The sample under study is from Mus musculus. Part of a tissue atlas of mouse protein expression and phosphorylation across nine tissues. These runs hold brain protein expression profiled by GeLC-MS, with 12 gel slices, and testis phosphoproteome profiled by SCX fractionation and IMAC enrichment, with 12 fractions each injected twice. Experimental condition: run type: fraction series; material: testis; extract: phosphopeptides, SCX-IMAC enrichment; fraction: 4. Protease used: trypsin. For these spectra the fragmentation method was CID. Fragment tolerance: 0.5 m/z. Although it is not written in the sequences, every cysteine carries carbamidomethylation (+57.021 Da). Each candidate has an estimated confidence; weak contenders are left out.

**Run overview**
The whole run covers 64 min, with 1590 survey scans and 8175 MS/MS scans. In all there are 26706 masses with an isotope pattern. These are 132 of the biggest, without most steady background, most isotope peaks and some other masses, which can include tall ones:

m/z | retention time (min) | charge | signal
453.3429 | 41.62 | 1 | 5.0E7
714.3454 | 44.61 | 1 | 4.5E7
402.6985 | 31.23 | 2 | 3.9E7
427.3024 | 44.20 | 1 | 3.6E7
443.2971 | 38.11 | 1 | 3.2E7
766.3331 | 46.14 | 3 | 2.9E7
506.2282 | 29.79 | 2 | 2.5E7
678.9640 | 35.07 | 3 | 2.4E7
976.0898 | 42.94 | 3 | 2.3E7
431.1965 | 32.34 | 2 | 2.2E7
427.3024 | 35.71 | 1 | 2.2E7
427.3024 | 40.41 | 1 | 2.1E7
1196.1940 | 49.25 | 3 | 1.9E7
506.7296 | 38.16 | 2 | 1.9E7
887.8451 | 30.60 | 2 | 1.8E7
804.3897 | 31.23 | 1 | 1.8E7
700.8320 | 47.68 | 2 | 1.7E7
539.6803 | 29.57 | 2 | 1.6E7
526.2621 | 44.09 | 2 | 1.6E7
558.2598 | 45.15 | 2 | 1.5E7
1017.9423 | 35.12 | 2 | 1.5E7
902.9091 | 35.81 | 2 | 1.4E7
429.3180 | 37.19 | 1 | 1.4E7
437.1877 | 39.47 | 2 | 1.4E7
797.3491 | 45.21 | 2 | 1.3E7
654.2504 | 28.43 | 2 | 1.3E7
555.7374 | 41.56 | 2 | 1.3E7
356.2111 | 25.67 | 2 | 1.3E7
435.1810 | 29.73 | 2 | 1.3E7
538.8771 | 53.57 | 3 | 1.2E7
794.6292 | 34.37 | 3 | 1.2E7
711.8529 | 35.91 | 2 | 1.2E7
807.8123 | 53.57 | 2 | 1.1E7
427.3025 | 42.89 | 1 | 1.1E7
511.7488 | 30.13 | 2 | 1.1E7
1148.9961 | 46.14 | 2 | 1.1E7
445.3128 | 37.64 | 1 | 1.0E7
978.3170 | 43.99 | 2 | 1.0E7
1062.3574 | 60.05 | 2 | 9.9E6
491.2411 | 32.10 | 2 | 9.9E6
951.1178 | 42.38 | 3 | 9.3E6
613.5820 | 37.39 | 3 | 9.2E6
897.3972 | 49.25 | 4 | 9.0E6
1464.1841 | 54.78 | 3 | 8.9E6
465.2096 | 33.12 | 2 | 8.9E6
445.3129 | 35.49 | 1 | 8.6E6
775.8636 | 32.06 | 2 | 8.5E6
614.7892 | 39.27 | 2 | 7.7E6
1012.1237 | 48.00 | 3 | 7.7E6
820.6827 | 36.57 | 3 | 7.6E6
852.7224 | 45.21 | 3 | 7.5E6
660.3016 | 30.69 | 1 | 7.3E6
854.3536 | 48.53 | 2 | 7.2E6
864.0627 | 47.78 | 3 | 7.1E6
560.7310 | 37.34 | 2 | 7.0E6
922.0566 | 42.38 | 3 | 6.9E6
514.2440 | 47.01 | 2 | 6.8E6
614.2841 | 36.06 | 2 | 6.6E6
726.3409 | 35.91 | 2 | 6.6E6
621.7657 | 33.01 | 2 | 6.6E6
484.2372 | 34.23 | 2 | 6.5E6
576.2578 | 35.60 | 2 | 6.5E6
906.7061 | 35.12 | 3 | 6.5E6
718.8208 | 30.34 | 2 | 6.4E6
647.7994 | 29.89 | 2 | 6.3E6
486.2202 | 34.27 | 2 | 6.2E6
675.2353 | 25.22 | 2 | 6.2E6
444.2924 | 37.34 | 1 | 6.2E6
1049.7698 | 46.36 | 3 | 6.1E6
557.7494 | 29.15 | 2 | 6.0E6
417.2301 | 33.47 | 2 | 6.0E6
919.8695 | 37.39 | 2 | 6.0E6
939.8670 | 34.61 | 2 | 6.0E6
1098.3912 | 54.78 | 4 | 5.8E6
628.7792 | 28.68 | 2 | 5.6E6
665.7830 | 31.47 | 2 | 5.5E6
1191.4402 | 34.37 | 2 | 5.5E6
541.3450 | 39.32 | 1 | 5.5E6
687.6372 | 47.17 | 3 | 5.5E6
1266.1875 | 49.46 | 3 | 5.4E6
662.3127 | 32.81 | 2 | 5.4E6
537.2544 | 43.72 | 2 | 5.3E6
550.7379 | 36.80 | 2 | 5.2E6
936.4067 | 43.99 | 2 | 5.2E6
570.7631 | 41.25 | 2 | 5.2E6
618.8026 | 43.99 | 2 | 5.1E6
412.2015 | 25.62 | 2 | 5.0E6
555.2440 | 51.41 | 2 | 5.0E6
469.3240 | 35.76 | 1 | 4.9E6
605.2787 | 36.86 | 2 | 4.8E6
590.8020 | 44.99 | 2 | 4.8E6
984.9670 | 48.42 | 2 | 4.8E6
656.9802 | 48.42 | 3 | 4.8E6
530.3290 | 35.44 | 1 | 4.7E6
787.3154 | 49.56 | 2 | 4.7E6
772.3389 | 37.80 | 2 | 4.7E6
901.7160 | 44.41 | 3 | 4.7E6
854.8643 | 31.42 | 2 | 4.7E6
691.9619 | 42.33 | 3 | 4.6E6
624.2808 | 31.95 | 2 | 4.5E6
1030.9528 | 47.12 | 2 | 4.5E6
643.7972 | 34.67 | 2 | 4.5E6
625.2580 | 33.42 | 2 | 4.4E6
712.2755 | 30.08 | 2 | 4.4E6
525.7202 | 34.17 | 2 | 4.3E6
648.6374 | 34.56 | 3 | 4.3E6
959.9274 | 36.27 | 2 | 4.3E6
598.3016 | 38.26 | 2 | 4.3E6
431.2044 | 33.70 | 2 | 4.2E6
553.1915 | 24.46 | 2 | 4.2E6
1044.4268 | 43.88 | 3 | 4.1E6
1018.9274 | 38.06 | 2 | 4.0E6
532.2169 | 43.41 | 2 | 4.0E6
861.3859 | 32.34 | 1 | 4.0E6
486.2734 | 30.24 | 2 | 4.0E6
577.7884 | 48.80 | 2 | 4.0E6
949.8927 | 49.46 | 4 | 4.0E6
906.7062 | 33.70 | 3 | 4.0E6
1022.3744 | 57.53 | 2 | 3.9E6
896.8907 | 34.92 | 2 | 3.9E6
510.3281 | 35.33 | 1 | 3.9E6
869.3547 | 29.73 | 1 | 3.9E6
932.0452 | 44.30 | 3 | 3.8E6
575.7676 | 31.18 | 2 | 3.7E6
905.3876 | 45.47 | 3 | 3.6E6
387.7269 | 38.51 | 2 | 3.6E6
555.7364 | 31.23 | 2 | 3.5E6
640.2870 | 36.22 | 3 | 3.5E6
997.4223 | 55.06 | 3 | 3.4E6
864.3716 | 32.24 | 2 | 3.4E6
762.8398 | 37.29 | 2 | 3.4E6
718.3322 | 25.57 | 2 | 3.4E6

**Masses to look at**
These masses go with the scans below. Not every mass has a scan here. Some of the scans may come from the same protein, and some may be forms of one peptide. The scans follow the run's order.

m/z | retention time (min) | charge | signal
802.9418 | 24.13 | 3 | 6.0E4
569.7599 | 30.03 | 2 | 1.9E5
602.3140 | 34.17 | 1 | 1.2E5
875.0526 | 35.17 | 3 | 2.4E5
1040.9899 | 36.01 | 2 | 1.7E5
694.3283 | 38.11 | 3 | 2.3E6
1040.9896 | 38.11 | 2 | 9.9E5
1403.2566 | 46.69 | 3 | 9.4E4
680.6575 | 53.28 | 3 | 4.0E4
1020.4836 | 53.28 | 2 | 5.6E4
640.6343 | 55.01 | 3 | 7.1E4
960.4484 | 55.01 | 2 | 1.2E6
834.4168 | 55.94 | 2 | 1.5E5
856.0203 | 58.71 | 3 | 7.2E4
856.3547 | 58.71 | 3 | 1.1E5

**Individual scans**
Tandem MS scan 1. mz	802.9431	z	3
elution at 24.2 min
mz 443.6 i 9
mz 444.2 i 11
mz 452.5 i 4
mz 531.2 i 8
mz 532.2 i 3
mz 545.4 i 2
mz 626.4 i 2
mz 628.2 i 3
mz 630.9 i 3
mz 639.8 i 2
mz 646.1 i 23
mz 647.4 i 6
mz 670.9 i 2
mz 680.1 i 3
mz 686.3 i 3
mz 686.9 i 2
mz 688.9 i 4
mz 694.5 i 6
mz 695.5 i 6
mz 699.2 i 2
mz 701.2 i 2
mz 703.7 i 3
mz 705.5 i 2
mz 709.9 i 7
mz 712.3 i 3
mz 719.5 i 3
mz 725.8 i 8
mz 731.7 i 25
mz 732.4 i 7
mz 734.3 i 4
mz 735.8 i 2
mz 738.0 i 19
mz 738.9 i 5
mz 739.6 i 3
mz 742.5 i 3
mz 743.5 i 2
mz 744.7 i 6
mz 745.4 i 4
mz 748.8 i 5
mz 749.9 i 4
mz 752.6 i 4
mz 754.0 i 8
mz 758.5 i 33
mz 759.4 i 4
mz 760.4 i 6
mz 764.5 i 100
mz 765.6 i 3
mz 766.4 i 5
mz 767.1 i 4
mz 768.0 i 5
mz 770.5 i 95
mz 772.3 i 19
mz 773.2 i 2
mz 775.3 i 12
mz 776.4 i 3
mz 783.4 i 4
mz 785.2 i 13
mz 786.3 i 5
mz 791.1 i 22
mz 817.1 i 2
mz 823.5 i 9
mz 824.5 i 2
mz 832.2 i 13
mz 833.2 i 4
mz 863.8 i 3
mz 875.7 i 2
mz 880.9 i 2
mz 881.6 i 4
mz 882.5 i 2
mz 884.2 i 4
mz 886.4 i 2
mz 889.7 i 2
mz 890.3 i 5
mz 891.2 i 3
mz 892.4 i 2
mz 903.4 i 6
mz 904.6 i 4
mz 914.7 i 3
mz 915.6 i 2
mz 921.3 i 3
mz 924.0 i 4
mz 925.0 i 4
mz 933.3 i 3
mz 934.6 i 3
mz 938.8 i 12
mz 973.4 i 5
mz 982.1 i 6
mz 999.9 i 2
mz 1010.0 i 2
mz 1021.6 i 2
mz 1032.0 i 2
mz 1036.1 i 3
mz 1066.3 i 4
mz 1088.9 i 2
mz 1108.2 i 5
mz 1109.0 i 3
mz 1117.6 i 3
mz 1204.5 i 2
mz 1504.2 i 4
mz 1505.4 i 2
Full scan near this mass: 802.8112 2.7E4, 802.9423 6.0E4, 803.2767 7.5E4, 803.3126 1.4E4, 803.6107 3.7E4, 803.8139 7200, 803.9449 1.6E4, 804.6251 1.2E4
What each peak is:
y4+: 444.2
y5+: 531.2
y5+ isotope: 532.2
y6+: 646.1
y12++: 686.3
b13-H3PO4++: 703.7
y15-H3PO4++: 758.5
parent-H3PO4+++: 770.5
y14++: 772.3
y7+: 775.3
y7+ isotope: 776.4
b15-H3PO4++: 832.2
b16-H3PO4++: 889.7
y8+: 903.4
b8+: 921.3
b17-H3PO4++: 933.3
b16++: 938.8
b19++: 1066.3
y11+: 1204.5
Best hit: RQSS[Phospho]SS[Phospho]AGDS[Phospho]DGEQEDSPATR (prob. 20%); RQS[Phospho]SSS[Phospho]AGDS[Phospho]DGEQEDSPATR (prob. 20%); RQSS[Phospho]S[Phospho]SAGDS[Phospho]DGEQEDSPATR (prob. 20%); RQSSS[Phospho]S[Phospho]AGDS[Phospho]DGEQEDSPATR (prob. 15%); another sequence or form (prob. 25%)
Source protein: N-alpha-acetyltransferase 38, NatC auxiliary subunit (Naa38, Q9D2U5), if the peptide is right

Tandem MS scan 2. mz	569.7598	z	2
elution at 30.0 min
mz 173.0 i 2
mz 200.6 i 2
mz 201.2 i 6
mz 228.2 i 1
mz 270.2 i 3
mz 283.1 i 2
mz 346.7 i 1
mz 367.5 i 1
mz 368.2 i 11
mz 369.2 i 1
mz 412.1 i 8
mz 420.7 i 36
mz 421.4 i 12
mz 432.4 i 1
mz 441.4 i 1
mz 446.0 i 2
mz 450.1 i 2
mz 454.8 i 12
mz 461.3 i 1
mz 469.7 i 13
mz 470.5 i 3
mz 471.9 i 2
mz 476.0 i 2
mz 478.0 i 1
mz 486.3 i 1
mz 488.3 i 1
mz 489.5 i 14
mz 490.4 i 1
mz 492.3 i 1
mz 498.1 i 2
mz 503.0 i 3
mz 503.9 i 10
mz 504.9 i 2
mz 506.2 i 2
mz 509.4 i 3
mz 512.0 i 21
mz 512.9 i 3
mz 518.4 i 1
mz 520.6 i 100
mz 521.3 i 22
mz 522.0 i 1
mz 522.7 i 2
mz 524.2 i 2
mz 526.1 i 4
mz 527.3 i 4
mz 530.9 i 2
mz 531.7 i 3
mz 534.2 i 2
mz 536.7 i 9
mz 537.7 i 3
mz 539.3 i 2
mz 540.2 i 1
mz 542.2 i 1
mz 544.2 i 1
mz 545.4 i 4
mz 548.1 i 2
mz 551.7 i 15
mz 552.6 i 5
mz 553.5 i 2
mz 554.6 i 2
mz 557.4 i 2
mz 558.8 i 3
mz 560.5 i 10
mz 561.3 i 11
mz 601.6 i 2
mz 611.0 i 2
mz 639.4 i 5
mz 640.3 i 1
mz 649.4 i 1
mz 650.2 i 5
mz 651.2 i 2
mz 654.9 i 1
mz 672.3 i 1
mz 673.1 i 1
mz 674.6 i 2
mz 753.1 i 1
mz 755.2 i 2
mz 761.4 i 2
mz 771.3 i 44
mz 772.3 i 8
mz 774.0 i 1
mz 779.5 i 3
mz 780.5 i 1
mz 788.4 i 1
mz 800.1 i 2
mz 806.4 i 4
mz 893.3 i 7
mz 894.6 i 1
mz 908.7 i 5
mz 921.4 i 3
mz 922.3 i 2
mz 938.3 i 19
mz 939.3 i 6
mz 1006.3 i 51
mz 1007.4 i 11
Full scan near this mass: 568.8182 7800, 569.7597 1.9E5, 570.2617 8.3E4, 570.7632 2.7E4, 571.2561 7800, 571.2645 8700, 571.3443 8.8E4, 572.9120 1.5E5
What each peak is: nothing assigned
Best hit: no peptide assigned

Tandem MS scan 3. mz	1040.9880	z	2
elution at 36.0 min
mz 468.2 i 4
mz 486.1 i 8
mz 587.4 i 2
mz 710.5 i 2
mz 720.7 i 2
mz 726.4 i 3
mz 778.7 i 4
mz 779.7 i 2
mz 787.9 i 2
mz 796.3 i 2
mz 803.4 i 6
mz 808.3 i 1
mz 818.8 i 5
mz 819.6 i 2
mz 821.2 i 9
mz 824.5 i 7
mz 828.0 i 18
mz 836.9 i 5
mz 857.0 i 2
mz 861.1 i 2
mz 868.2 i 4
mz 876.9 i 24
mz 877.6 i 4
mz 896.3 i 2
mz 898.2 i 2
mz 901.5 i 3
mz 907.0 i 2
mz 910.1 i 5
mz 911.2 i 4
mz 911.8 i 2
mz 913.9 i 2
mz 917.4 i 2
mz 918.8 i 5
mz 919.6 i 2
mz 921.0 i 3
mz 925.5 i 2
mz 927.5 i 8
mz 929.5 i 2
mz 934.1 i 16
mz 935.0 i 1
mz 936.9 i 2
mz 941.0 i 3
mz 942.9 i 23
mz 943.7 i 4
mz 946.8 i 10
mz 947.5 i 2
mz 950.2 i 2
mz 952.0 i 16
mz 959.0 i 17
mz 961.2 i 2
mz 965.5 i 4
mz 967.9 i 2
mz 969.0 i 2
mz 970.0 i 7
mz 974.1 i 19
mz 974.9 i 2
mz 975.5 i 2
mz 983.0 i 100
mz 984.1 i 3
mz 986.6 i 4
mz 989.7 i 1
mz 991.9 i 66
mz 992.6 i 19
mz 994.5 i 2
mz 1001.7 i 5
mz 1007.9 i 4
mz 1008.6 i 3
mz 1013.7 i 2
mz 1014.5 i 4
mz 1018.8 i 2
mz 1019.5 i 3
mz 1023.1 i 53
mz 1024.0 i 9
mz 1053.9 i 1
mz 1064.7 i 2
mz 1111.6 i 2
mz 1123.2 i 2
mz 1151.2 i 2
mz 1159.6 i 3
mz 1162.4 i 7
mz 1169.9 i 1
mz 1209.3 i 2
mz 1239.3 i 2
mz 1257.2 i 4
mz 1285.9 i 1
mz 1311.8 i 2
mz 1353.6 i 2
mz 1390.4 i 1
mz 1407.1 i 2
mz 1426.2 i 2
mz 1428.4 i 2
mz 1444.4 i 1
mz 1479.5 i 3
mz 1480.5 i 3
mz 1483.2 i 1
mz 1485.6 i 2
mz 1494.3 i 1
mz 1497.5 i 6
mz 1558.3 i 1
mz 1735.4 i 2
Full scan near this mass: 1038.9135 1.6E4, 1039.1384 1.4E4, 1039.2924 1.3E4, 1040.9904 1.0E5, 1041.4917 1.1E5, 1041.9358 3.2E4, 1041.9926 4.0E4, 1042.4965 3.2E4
What each peak is:
y4-H2O+: 468.2
y4+: 486.1
y7-H3PO4+: 726.4
b9-H3PO4+: 821.2
y15-H3PO4++: 828.0
y15++: 876.9
y17-H3PO4++: 907.0
y16++: 927.5
y17-H2O++: 946.8
y8+: 952.0
b18-H2O++: 959.0
parent-H3PO4++: 991.9
b12-H3PO4+: 1159.6
y10+: 1162.4
b12-H2O+: 1239.3
b15-H3PO4+: 1497.5
Best hit: GIGTPPNTT[Phospho]PIKNGS[Phospho]PEIK (prob. 60%); GIGTPPNT[Phospho]TPIKNGS[Phospho]PEIK (prob. 25%); GIGT[Phospho]PPNTTPIKNGS[Phospho]PEIK (prob. 15%)
Source protein: Histone-lysine N-methyltransferase NSD2 (Nsd2, Q8BVE8)

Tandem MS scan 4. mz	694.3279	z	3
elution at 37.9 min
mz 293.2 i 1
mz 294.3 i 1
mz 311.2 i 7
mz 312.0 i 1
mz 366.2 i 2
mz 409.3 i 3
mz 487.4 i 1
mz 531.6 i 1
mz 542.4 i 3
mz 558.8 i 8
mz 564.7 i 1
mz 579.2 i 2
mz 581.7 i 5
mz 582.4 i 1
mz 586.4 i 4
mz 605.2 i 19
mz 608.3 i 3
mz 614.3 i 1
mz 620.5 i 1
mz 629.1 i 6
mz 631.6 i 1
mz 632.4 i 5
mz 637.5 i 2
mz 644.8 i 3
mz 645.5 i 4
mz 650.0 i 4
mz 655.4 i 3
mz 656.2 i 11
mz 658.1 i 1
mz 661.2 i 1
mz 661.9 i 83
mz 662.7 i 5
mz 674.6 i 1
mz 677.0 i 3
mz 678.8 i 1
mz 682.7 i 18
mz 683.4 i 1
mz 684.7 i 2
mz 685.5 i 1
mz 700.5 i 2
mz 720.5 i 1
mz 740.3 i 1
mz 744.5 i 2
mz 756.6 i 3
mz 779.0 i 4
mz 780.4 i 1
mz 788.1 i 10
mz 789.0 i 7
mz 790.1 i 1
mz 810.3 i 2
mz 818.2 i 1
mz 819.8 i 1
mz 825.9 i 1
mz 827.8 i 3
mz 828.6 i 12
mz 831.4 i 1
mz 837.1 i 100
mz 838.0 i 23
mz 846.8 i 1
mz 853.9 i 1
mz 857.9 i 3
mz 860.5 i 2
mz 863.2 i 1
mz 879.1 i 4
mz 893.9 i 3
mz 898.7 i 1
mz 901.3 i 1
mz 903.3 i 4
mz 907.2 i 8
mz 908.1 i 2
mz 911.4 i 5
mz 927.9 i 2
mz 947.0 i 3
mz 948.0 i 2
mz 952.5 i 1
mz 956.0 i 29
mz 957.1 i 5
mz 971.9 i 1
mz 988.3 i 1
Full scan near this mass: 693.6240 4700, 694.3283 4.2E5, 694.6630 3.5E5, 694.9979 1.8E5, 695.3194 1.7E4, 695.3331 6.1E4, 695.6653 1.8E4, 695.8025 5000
What each peak is:
b4-H3PO4+: 311.2
b4+: 409.3
y10++: 581.7
y17-H3PO4+++: 605.2
y11++: 632.4
b13-H3PO4++: 637.5
parent-H3PO4+++: 661.9
y12++: 682.7
y15-H3PO4++: 788.1
y15++: 837.1
y17-H3PO4++: 907.2
b17++: 911.4
y17++: 956.0
Best hit: GIGT[Phospho]PPNTTPIKNGS[Phospho]PEIK (prob. 90%); GIGT[Phospho]PPNTT[Phospho]PIKNGSPEIK (prob. 5%)
Source protein: Histone-lysine N-methyltransferase NSD2 (Nsd2, Q8BVE8)

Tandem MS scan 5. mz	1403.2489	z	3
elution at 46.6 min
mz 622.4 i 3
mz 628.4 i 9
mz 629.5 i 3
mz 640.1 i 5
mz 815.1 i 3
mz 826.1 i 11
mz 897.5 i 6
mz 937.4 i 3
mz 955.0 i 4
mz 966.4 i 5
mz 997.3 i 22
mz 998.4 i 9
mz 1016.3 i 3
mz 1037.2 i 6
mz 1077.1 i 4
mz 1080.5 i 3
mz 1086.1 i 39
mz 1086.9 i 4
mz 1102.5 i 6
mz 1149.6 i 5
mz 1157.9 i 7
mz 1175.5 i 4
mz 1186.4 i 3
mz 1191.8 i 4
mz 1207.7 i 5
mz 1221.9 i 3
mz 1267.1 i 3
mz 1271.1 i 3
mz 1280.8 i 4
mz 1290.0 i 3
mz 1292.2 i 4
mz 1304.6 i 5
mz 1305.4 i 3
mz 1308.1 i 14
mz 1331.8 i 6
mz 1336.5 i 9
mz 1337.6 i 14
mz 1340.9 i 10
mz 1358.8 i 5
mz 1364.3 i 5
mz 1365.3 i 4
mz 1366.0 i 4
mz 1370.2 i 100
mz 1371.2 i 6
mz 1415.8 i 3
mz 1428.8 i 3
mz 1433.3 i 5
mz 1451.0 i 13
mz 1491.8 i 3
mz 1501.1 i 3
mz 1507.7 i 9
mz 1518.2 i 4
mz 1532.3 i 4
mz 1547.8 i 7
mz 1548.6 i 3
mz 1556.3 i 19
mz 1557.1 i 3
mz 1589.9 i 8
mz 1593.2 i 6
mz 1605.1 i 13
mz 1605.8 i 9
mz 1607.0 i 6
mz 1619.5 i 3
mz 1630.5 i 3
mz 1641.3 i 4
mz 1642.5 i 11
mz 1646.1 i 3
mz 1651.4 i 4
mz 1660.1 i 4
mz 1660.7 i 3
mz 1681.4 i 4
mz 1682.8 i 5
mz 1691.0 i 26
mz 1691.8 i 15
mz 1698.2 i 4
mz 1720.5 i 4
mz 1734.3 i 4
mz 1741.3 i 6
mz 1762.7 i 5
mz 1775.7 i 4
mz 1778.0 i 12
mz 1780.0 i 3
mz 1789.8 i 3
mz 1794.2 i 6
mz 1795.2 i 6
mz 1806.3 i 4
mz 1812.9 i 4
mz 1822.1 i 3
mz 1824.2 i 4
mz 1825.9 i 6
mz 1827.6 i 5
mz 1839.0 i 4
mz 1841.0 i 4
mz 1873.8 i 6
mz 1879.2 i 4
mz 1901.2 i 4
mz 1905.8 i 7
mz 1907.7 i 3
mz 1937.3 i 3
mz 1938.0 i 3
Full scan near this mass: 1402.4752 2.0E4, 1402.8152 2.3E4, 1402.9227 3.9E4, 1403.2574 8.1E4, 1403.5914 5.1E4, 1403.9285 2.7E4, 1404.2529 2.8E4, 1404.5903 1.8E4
What each peak is:
y5+: 628.4
y5+ isotope: 629.5
b6+: 640.1
b8+: 826.1
y9+: 997.3
y9+ isotope: 998.4
y20++: 1086.1
y21-H3PO4++: 1102.5
b21-H3PO4++: 1157.9
y12+: 1336.5
y36+++: 1340.9
parent-H3PO4+++: 1370.2
b27-H3PO4++: 1451.0
b29-H3PO4++: 1556.3
y29-H3PO4++: 1593.2
b29++: 1605.1
y29++: 1642.5
y30++: 1691.0
Best hit: ADPQDLADPQDRGDS[Phospho]QDMPS[Phospho]LPGTSDEPIPSGQPVCPR via the M+2 peak (prob. 35%); ADPQDLADPQDRGDS[Phospho]QDMPSLPGTS[Phospho]DEPIPSGQPVCPR via the M+2 peak (prob. 30%); ADPQDLADPQDRGDS[Phospho]QDMPSLPGT[Phospho]SDEPIPSGQPVCPR via the M+2 peak (prob. 20%); another sequence or form (prob. 15%)
Source protein: Germ cell nuclear acidic protein (Gcna, A0A1D9BZF0)

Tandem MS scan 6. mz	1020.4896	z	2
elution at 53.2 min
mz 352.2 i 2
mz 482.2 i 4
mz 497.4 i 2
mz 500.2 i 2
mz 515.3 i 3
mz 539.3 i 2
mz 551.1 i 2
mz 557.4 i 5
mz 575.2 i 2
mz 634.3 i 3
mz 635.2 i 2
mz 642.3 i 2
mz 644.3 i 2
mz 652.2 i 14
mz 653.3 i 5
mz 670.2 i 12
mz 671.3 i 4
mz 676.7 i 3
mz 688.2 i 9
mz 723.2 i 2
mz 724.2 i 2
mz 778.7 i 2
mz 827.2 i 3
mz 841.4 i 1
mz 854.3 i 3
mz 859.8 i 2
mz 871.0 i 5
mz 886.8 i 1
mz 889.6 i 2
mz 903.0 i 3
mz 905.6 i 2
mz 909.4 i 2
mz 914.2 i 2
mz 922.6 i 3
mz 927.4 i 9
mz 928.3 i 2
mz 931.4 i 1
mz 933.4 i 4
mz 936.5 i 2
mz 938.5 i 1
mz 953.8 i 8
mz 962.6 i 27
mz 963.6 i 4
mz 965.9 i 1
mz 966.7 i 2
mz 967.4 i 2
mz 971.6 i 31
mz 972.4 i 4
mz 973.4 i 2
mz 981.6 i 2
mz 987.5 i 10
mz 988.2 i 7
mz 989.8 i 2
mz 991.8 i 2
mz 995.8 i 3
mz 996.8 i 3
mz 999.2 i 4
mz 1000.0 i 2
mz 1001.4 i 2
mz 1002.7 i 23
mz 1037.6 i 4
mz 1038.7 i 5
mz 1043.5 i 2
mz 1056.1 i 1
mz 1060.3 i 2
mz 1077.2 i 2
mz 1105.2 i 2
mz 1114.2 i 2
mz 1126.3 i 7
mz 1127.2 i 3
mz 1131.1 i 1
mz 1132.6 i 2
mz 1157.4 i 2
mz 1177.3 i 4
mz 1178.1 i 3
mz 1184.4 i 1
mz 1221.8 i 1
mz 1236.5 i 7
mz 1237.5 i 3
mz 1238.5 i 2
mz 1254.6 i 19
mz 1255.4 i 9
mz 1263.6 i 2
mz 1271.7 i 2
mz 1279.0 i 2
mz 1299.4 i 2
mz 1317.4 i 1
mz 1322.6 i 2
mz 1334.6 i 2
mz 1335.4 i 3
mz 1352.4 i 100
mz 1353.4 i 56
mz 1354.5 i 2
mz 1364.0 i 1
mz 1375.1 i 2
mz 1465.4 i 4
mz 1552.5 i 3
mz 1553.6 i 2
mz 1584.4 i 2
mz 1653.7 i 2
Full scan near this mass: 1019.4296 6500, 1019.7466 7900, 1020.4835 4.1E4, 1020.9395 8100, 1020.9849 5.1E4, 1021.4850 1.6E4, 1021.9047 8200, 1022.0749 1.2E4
What each peak is:
b5+: 575.2
b6-H2O+: 670.2
b6-H2O+ isotope: 671.3
y11++: 676.7
b6+: 688.2
y14++: 827.2
y15++: 871.0
y16++ or y7+: 927.4
b9-H2O+: 967.4
parent-H3PO4++: 971.6
y9+: 1126.3
y9+ isotope: 1127.2
y10-H3PO4+: 1157.4
y11-H3PO4+: 1254.6
y10+: 1255.4
y11-H2O+: 1334.6
y11-NH3+: 1335.4
y11+: 1352.4
y11+ isotope: 1353.4
y13+: 1552.5
y13+ isotope: 1553.6
Best hit: WLSTSIPEAQWQS[Phospho]SLAR (prob. 55%); WLSTSIPEAQWQSS[Phospho]LAR (prob. 35%)
Source protein: Fatty acid synthase (Fasn, P19096)

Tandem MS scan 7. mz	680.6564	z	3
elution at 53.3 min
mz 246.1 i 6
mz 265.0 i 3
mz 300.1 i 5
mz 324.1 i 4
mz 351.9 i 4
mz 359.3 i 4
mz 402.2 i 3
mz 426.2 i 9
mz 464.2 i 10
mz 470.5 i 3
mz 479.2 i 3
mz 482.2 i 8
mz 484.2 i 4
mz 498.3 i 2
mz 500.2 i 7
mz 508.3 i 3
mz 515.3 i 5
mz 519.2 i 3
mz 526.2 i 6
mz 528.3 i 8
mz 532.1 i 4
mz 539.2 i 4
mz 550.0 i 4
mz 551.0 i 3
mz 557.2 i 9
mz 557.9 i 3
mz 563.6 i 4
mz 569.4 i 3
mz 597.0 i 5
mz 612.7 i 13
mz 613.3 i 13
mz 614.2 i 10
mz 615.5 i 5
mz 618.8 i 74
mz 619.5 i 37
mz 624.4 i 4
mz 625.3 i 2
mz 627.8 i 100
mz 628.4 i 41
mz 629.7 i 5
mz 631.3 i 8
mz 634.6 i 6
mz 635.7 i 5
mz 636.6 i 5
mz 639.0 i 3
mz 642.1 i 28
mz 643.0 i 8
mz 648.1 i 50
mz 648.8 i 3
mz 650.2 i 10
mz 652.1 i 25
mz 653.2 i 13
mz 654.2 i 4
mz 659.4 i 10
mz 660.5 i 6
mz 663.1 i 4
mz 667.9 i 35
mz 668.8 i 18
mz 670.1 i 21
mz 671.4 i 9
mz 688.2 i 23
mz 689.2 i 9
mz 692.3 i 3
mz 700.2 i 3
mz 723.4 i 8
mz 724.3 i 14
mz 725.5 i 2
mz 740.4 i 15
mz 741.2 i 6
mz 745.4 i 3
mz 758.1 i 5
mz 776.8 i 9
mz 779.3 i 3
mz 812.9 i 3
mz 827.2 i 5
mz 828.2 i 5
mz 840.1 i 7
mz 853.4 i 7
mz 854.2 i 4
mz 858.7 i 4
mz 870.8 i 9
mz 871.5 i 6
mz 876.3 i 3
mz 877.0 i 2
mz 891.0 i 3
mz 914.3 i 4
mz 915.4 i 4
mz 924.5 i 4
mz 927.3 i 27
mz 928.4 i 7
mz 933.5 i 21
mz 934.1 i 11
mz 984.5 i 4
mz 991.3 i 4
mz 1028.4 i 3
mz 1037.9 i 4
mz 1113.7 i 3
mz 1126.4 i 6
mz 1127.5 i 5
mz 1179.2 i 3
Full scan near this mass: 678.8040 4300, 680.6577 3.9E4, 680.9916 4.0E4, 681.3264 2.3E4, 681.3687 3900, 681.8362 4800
What each peak is:
y2+: 246.1
b2+: 300.1
y7++: 464.2
y4+: 526.2
b10++ or b5-H2O+: 557.2
y5+: 613.3
y10-H2O++: 619.5
y10++: 628.4
parent-H3PO4+++: 648.1
b11++: 650.2
y11-H2O++: 667.9
b6+: 688.2
b6+ isotope: 689.2
y6-NH3+ or y12-H2O++: 724.3
y13++: 776.8
y15++: 870.8
b8+: 914.3
y7+: 927.3
y7+ isotope: 928.4
b16++: 933.5
y9+: 1126.4
y9+ isotope: 1127.5
Best hit: WLSTSIPEAQWQSS[Phospho]LAR (prob. 90%); WLSTSIPEAQWQS[Phospho]SLAR (prob. 5%)
Source protein: Fatty acid synthase (Fasn, P19096)

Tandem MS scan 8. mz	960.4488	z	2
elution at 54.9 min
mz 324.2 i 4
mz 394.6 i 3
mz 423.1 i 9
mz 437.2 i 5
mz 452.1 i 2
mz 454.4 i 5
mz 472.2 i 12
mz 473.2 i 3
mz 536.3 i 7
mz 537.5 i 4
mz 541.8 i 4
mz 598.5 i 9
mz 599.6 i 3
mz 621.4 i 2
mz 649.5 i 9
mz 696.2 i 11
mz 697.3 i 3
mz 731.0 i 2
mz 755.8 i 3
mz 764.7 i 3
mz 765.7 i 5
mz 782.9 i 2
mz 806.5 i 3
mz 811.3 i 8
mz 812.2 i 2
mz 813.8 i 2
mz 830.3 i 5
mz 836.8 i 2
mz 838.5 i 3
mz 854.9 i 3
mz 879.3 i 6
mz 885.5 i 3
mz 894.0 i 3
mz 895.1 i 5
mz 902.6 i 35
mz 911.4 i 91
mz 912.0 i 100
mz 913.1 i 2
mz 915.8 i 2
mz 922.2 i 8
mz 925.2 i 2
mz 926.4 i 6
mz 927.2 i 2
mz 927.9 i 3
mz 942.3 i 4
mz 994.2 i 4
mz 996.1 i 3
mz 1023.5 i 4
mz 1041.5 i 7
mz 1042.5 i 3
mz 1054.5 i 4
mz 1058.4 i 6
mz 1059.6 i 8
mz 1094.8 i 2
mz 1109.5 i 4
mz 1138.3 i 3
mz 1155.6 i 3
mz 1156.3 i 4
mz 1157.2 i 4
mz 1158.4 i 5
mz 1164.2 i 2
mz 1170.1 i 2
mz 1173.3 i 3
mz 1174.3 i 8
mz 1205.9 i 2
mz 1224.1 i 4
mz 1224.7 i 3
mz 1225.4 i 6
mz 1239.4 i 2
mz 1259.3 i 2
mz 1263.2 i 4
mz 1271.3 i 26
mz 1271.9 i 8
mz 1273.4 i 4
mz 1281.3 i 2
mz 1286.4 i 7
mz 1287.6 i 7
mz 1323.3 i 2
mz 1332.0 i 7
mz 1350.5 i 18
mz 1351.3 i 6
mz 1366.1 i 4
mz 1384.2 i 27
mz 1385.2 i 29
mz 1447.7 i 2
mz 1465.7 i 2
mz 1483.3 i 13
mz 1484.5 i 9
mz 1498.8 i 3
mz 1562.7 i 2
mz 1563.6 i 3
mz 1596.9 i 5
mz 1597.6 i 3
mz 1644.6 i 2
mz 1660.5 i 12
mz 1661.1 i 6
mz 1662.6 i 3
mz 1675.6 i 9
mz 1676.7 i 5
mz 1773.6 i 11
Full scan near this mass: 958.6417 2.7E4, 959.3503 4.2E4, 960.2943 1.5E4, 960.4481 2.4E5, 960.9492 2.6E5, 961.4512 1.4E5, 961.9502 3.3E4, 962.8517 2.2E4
What each peak is:
b3+: 324.2
b4+: 437.2
y4+: 472.2
y4+ isotope: 473.2
b5+: 536.3
a6+: 621.4
b6+: 649.5
y6+: 696.2
y6+ isotope: 697.3
y7+: 811.3
y7+ isotope: 812.2
b8+: 879.3
parent-H3PO4++: 911.4
y8+: 926.4
y10-H3PO4+: 1058.4
b10+: 1109.5
y10-H2O+: 1138.3
y10+: 1156.3
y11-H3PO4+: 1173.3
y11+: 1271.3
y12-H3PO4+: 1286.4
b13-H3PO4+: 1350.5
b13-H3PO4+ isotope: 1351.3
y12+: 1384.2
b14-H3PO4+: 1447.7
y13+: 1483.3
y13+ isotope: 1484.5
y14-H3PO4+: 1498.8
b15-H3PO4+: 1562.7
b15+: 1660.5
b16-H3PO4+: 1675.6
b16-H3PO4+ isotope: 1676.7
b16+: 1773.6
Best hit: LPLIVIDDDDDGS[Phospho]PDLK (prob. 99%)
Source protein: Germ cell nuclear acidic protein (Gcna, A0A1D9BZF0)

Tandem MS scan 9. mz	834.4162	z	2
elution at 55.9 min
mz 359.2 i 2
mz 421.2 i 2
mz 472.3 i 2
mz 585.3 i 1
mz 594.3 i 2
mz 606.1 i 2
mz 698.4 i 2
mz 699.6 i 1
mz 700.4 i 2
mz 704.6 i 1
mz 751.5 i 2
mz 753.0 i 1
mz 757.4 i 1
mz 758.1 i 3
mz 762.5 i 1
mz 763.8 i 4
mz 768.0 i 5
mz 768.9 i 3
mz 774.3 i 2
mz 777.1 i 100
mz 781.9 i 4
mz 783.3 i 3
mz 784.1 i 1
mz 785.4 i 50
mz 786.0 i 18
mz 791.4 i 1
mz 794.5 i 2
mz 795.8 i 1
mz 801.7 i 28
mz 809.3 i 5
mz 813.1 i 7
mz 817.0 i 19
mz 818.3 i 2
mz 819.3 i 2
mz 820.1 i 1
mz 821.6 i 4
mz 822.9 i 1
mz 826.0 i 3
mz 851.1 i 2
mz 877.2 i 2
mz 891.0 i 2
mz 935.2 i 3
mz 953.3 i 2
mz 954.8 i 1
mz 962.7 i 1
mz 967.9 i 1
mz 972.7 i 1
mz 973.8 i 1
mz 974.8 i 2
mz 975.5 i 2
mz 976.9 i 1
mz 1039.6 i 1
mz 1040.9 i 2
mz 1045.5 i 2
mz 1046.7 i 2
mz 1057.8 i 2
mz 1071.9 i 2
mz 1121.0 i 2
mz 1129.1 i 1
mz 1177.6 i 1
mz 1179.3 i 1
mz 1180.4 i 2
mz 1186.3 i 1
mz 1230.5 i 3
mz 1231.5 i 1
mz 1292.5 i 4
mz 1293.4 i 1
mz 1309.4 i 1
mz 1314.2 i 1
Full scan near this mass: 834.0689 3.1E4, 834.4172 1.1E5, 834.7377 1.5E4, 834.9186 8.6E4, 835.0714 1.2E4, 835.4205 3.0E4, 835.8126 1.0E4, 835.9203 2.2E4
What each peak is: nothing assigned
Best hit: unidentified

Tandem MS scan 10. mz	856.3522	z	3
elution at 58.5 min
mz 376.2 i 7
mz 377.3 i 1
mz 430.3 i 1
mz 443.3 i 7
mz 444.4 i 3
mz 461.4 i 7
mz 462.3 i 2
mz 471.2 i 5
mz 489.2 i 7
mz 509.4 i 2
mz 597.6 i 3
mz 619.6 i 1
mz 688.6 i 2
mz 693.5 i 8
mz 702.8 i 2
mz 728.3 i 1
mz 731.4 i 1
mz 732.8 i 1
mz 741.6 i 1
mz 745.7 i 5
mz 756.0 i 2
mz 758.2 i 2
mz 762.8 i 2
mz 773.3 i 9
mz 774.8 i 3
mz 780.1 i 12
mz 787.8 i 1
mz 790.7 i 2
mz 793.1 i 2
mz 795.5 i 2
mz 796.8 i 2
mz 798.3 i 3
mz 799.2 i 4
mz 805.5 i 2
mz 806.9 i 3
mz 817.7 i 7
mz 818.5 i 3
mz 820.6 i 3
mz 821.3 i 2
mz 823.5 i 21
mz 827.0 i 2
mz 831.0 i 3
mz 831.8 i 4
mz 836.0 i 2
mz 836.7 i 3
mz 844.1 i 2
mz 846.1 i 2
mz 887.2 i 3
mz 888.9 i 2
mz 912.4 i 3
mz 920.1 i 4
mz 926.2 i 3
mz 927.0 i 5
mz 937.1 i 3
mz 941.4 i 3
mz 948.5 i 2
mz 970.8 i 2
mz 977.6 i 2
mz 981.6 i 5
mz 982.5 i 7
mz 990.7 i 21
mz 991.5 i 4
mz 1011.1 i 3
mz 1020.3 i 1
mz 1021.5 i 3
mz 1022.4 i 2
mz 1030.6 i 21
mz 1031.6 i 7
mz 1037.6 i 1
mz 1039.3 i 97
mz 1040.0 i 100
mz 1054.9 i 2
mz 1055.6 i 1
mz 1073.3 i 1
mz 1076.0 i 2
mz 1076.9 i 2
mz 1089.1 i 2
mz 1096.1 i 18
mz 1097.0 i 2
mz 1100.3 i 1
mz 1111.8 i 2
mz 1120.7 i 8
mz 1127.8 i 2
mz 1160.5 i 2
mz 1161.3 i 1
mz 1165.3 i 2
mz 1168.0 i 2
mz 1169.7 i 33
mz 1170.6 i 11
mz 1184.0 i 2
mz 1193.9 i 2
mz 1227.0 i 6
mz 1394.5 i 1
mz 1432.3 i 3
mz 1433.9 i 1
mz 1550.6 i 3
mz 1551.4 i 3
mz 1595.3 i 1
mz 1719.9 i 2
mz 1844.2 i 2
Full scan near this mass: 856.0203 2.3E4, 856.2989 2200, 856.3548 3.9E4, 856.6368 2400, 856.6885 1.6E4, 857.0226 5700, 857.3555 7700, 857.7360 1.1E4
What each peak is:
b3+: 376.2
b3+ isotope: 377.3
b4-H2O+: 471.2
b4+: 489.2
y11++: 688.6
y17+++: 693.5
y12++: 745.7
y19+++: 780.1
y7+: 798.3
parent-H3PO4+++: 823.5
y17-H3PO4++ or y16++: 990.7
y17-H2O++: 1030.6
y17++: 1039.3
y18++: 1096.1
y19-H3PO4++: 1120.7
y19-H2O++: 1160.5
y19++: 1169.7
y20++: 1227.0
Best hit: LDFLPEMMVDHCS[Phospho]LNSS[Phospho]PVSK via the M+1 peak (prob. 55%); LDFLPEMMVDHCSLNS[Phospho]S[Phospho]PVSK via the M+1 peak (prob. 20%); LDFLPEMMVDHCS[Phospho]LN[Deamidated]SS[Phospho]PVSK (prob. 10%); LDFLPEMMVDHCS[Phospho]LNS[Phospho]SPVSK via the M+1 peak (prob. 5%)
Source protein: Isoform 4 of CUGBP Elav-like family member 1 (Celf1, P28659-4)

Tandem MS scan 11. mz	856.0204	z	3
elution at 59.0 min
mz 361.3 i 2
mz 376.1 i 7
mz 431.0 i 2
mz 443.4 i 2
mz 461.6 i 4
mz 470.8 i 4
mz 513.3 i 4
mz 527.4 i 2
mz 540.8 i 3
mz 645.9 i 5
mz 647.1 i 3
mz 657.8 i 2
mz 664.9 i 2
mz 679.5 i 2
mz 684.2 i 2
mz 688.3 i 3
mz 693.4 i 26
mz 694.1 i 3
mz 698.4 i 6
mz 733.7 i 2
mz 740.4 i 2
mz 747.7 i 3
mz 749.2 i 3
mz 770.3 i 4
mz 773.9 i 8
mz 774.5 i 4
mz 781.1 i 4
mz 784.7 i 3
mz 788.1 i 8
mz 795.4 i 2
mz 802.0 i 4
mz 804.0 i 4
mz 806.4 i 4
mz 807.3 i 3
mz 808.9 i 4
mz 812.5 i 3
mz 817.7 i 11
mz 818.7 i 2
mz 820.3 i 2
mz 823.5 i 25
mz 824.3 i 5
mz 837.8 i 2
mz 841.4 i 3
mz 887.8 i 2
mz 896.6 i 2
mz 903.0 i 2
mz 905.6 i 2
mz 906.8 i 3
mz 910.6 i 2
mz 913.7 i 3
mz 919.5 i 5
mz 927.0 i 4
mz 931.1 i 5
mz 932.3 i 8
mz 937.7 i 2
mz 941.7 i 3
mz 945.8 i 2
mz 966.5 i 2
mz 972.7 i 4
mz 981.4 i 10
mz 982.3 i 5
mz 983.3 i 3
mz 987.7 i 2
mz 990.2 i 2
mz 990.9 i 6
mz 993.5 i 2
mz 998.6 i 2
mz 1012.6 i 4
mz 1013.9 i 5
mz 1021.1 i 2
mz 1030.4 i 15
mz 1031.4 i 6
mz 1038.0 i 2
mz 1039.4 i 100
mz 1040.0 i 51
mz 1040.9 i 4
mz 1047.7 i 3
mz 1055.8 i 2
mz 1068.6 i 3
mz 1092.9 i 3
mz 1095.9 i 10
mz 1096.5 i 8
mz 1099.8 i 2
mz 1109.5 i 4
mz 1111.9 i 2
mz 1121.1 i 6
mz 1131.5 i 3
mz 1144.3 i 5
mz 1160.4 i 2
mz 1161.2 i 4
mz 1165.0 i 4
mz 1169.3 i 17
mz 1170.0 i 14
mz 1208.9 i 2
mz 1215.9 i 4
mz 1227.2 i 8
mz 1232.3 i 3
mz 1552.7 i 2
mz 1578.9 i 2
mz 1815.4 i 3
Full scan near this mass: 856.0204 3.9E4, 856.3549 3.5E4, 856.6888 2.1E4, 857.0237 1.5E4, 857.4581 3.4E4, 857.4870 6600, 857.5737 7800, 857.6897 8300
What each peak is:
b3+: 376.1
y11++: 688.3
y17+++: 693.4
y13++: 795.4
parent-H3PO4+++: 823.5
y17-H2O++: 1030.4
y17++: 1039.4
b18-H3PO4++: 1068.6
y18++: 1095.9
y19++: 1169.3
y20++: 1227.2
Best hit: LDFLPEMMVDHCS[Phospho]LNSS[Phospho]PVSK (prob. 40%); LDFLPEMMVDHCSLNS[Phospho]S[Phospho]PVSK (prob. 25%); LDFLPEMMVDHCSLNSS[Phospho]PVS[Phospho]K (prob. 10%); LDFLPEMMVDHCS[Phospho]LNS[Phospho]SPVSK (prob. 10%)
Source protein: Isoform 4 of CUGBP Elav-like family member 1 (Celf1, P28659-4)

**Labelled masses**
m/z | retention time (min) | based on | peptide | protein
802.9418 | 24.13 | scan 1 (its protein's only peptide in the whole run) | RQSS[Phospho]SS[Phospho]AGDS[Phospho]DGEQEDSPATR (only a guess) | Naa38, if the peptide is right (rests on one peptide)
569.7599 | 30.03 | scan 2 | not assigned | -
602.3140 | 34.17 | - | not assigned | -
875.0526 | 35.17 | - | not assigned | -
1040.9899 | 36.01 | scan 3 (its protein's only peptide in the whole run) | GIGTPPNTT[Phospho]PIKNGS[Phospho]PEIK (site uncertain) | Nsd2 (rests on one peptide)
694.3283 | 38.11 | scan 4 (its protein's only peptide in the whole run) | GIGT[Phospho]PPNTTPIKNGS[Phospho]PEIK (site uncertain) | Nsd2 (rests on one peptide)
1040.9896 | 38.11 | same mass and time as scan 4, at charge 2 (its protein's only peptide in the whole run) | GIGT[Phospho]PPNTTPIKNGS[Phospho]PEIK (site uncertain) | Nsd2 (rests on one peptide)
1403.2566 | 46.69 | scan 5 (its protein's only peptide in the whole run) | ADPQDLADPQDRGDS[Phospho]QDMPS[Phospho]LPGTSDEPIPSGQPVCPR via the M+2 peak (site uncertain) | Gcna (rests on one peptide)
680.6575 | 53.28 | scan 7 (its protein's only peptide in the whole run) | WLSTSIPEAQWQSS[Phospho]LAR (site uncertain) | Fasn (rests on one peptide)
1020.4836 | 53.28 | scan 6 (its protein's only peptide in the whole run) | WLSTSIPEAQWQS[Phospho]SLAR (site uncertain) | Fasn (rests on one peptide)
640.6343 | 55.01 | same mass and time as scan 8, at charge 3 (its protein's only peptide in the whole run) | LPLIVIDDDDDGS[Phospho]PDLK | Gcna (rests on one peptide)
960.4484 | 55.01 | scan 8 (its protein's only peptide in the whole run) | LPLIVIDDDDDGS[Phospho]PDLK | Gcna (rests on one peptide)
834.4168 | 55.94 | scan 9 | not assigned | -
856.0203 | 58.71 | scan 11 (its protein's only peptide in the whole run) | LDFLPEMMVDHCS[Phospho]LNSS[Phospho]PVSK (site uncertain) | Celf1 (rests on one peptide)
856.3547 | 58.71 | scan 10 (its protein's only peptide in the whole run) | LDFLPEMMVDHCS[Phospho]LNSS[Phospho]PVSK via the M+1 peak (modification uncertain) | Celf1 (rests on one peptide)

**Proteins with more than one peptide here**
- Scans 5 and 8: 2 peptides of Germ cell nuclear acidic protein (Gcna, A0A1D9BZF0). These scans cover residues 106-122 and 435-472 of its 507 residues.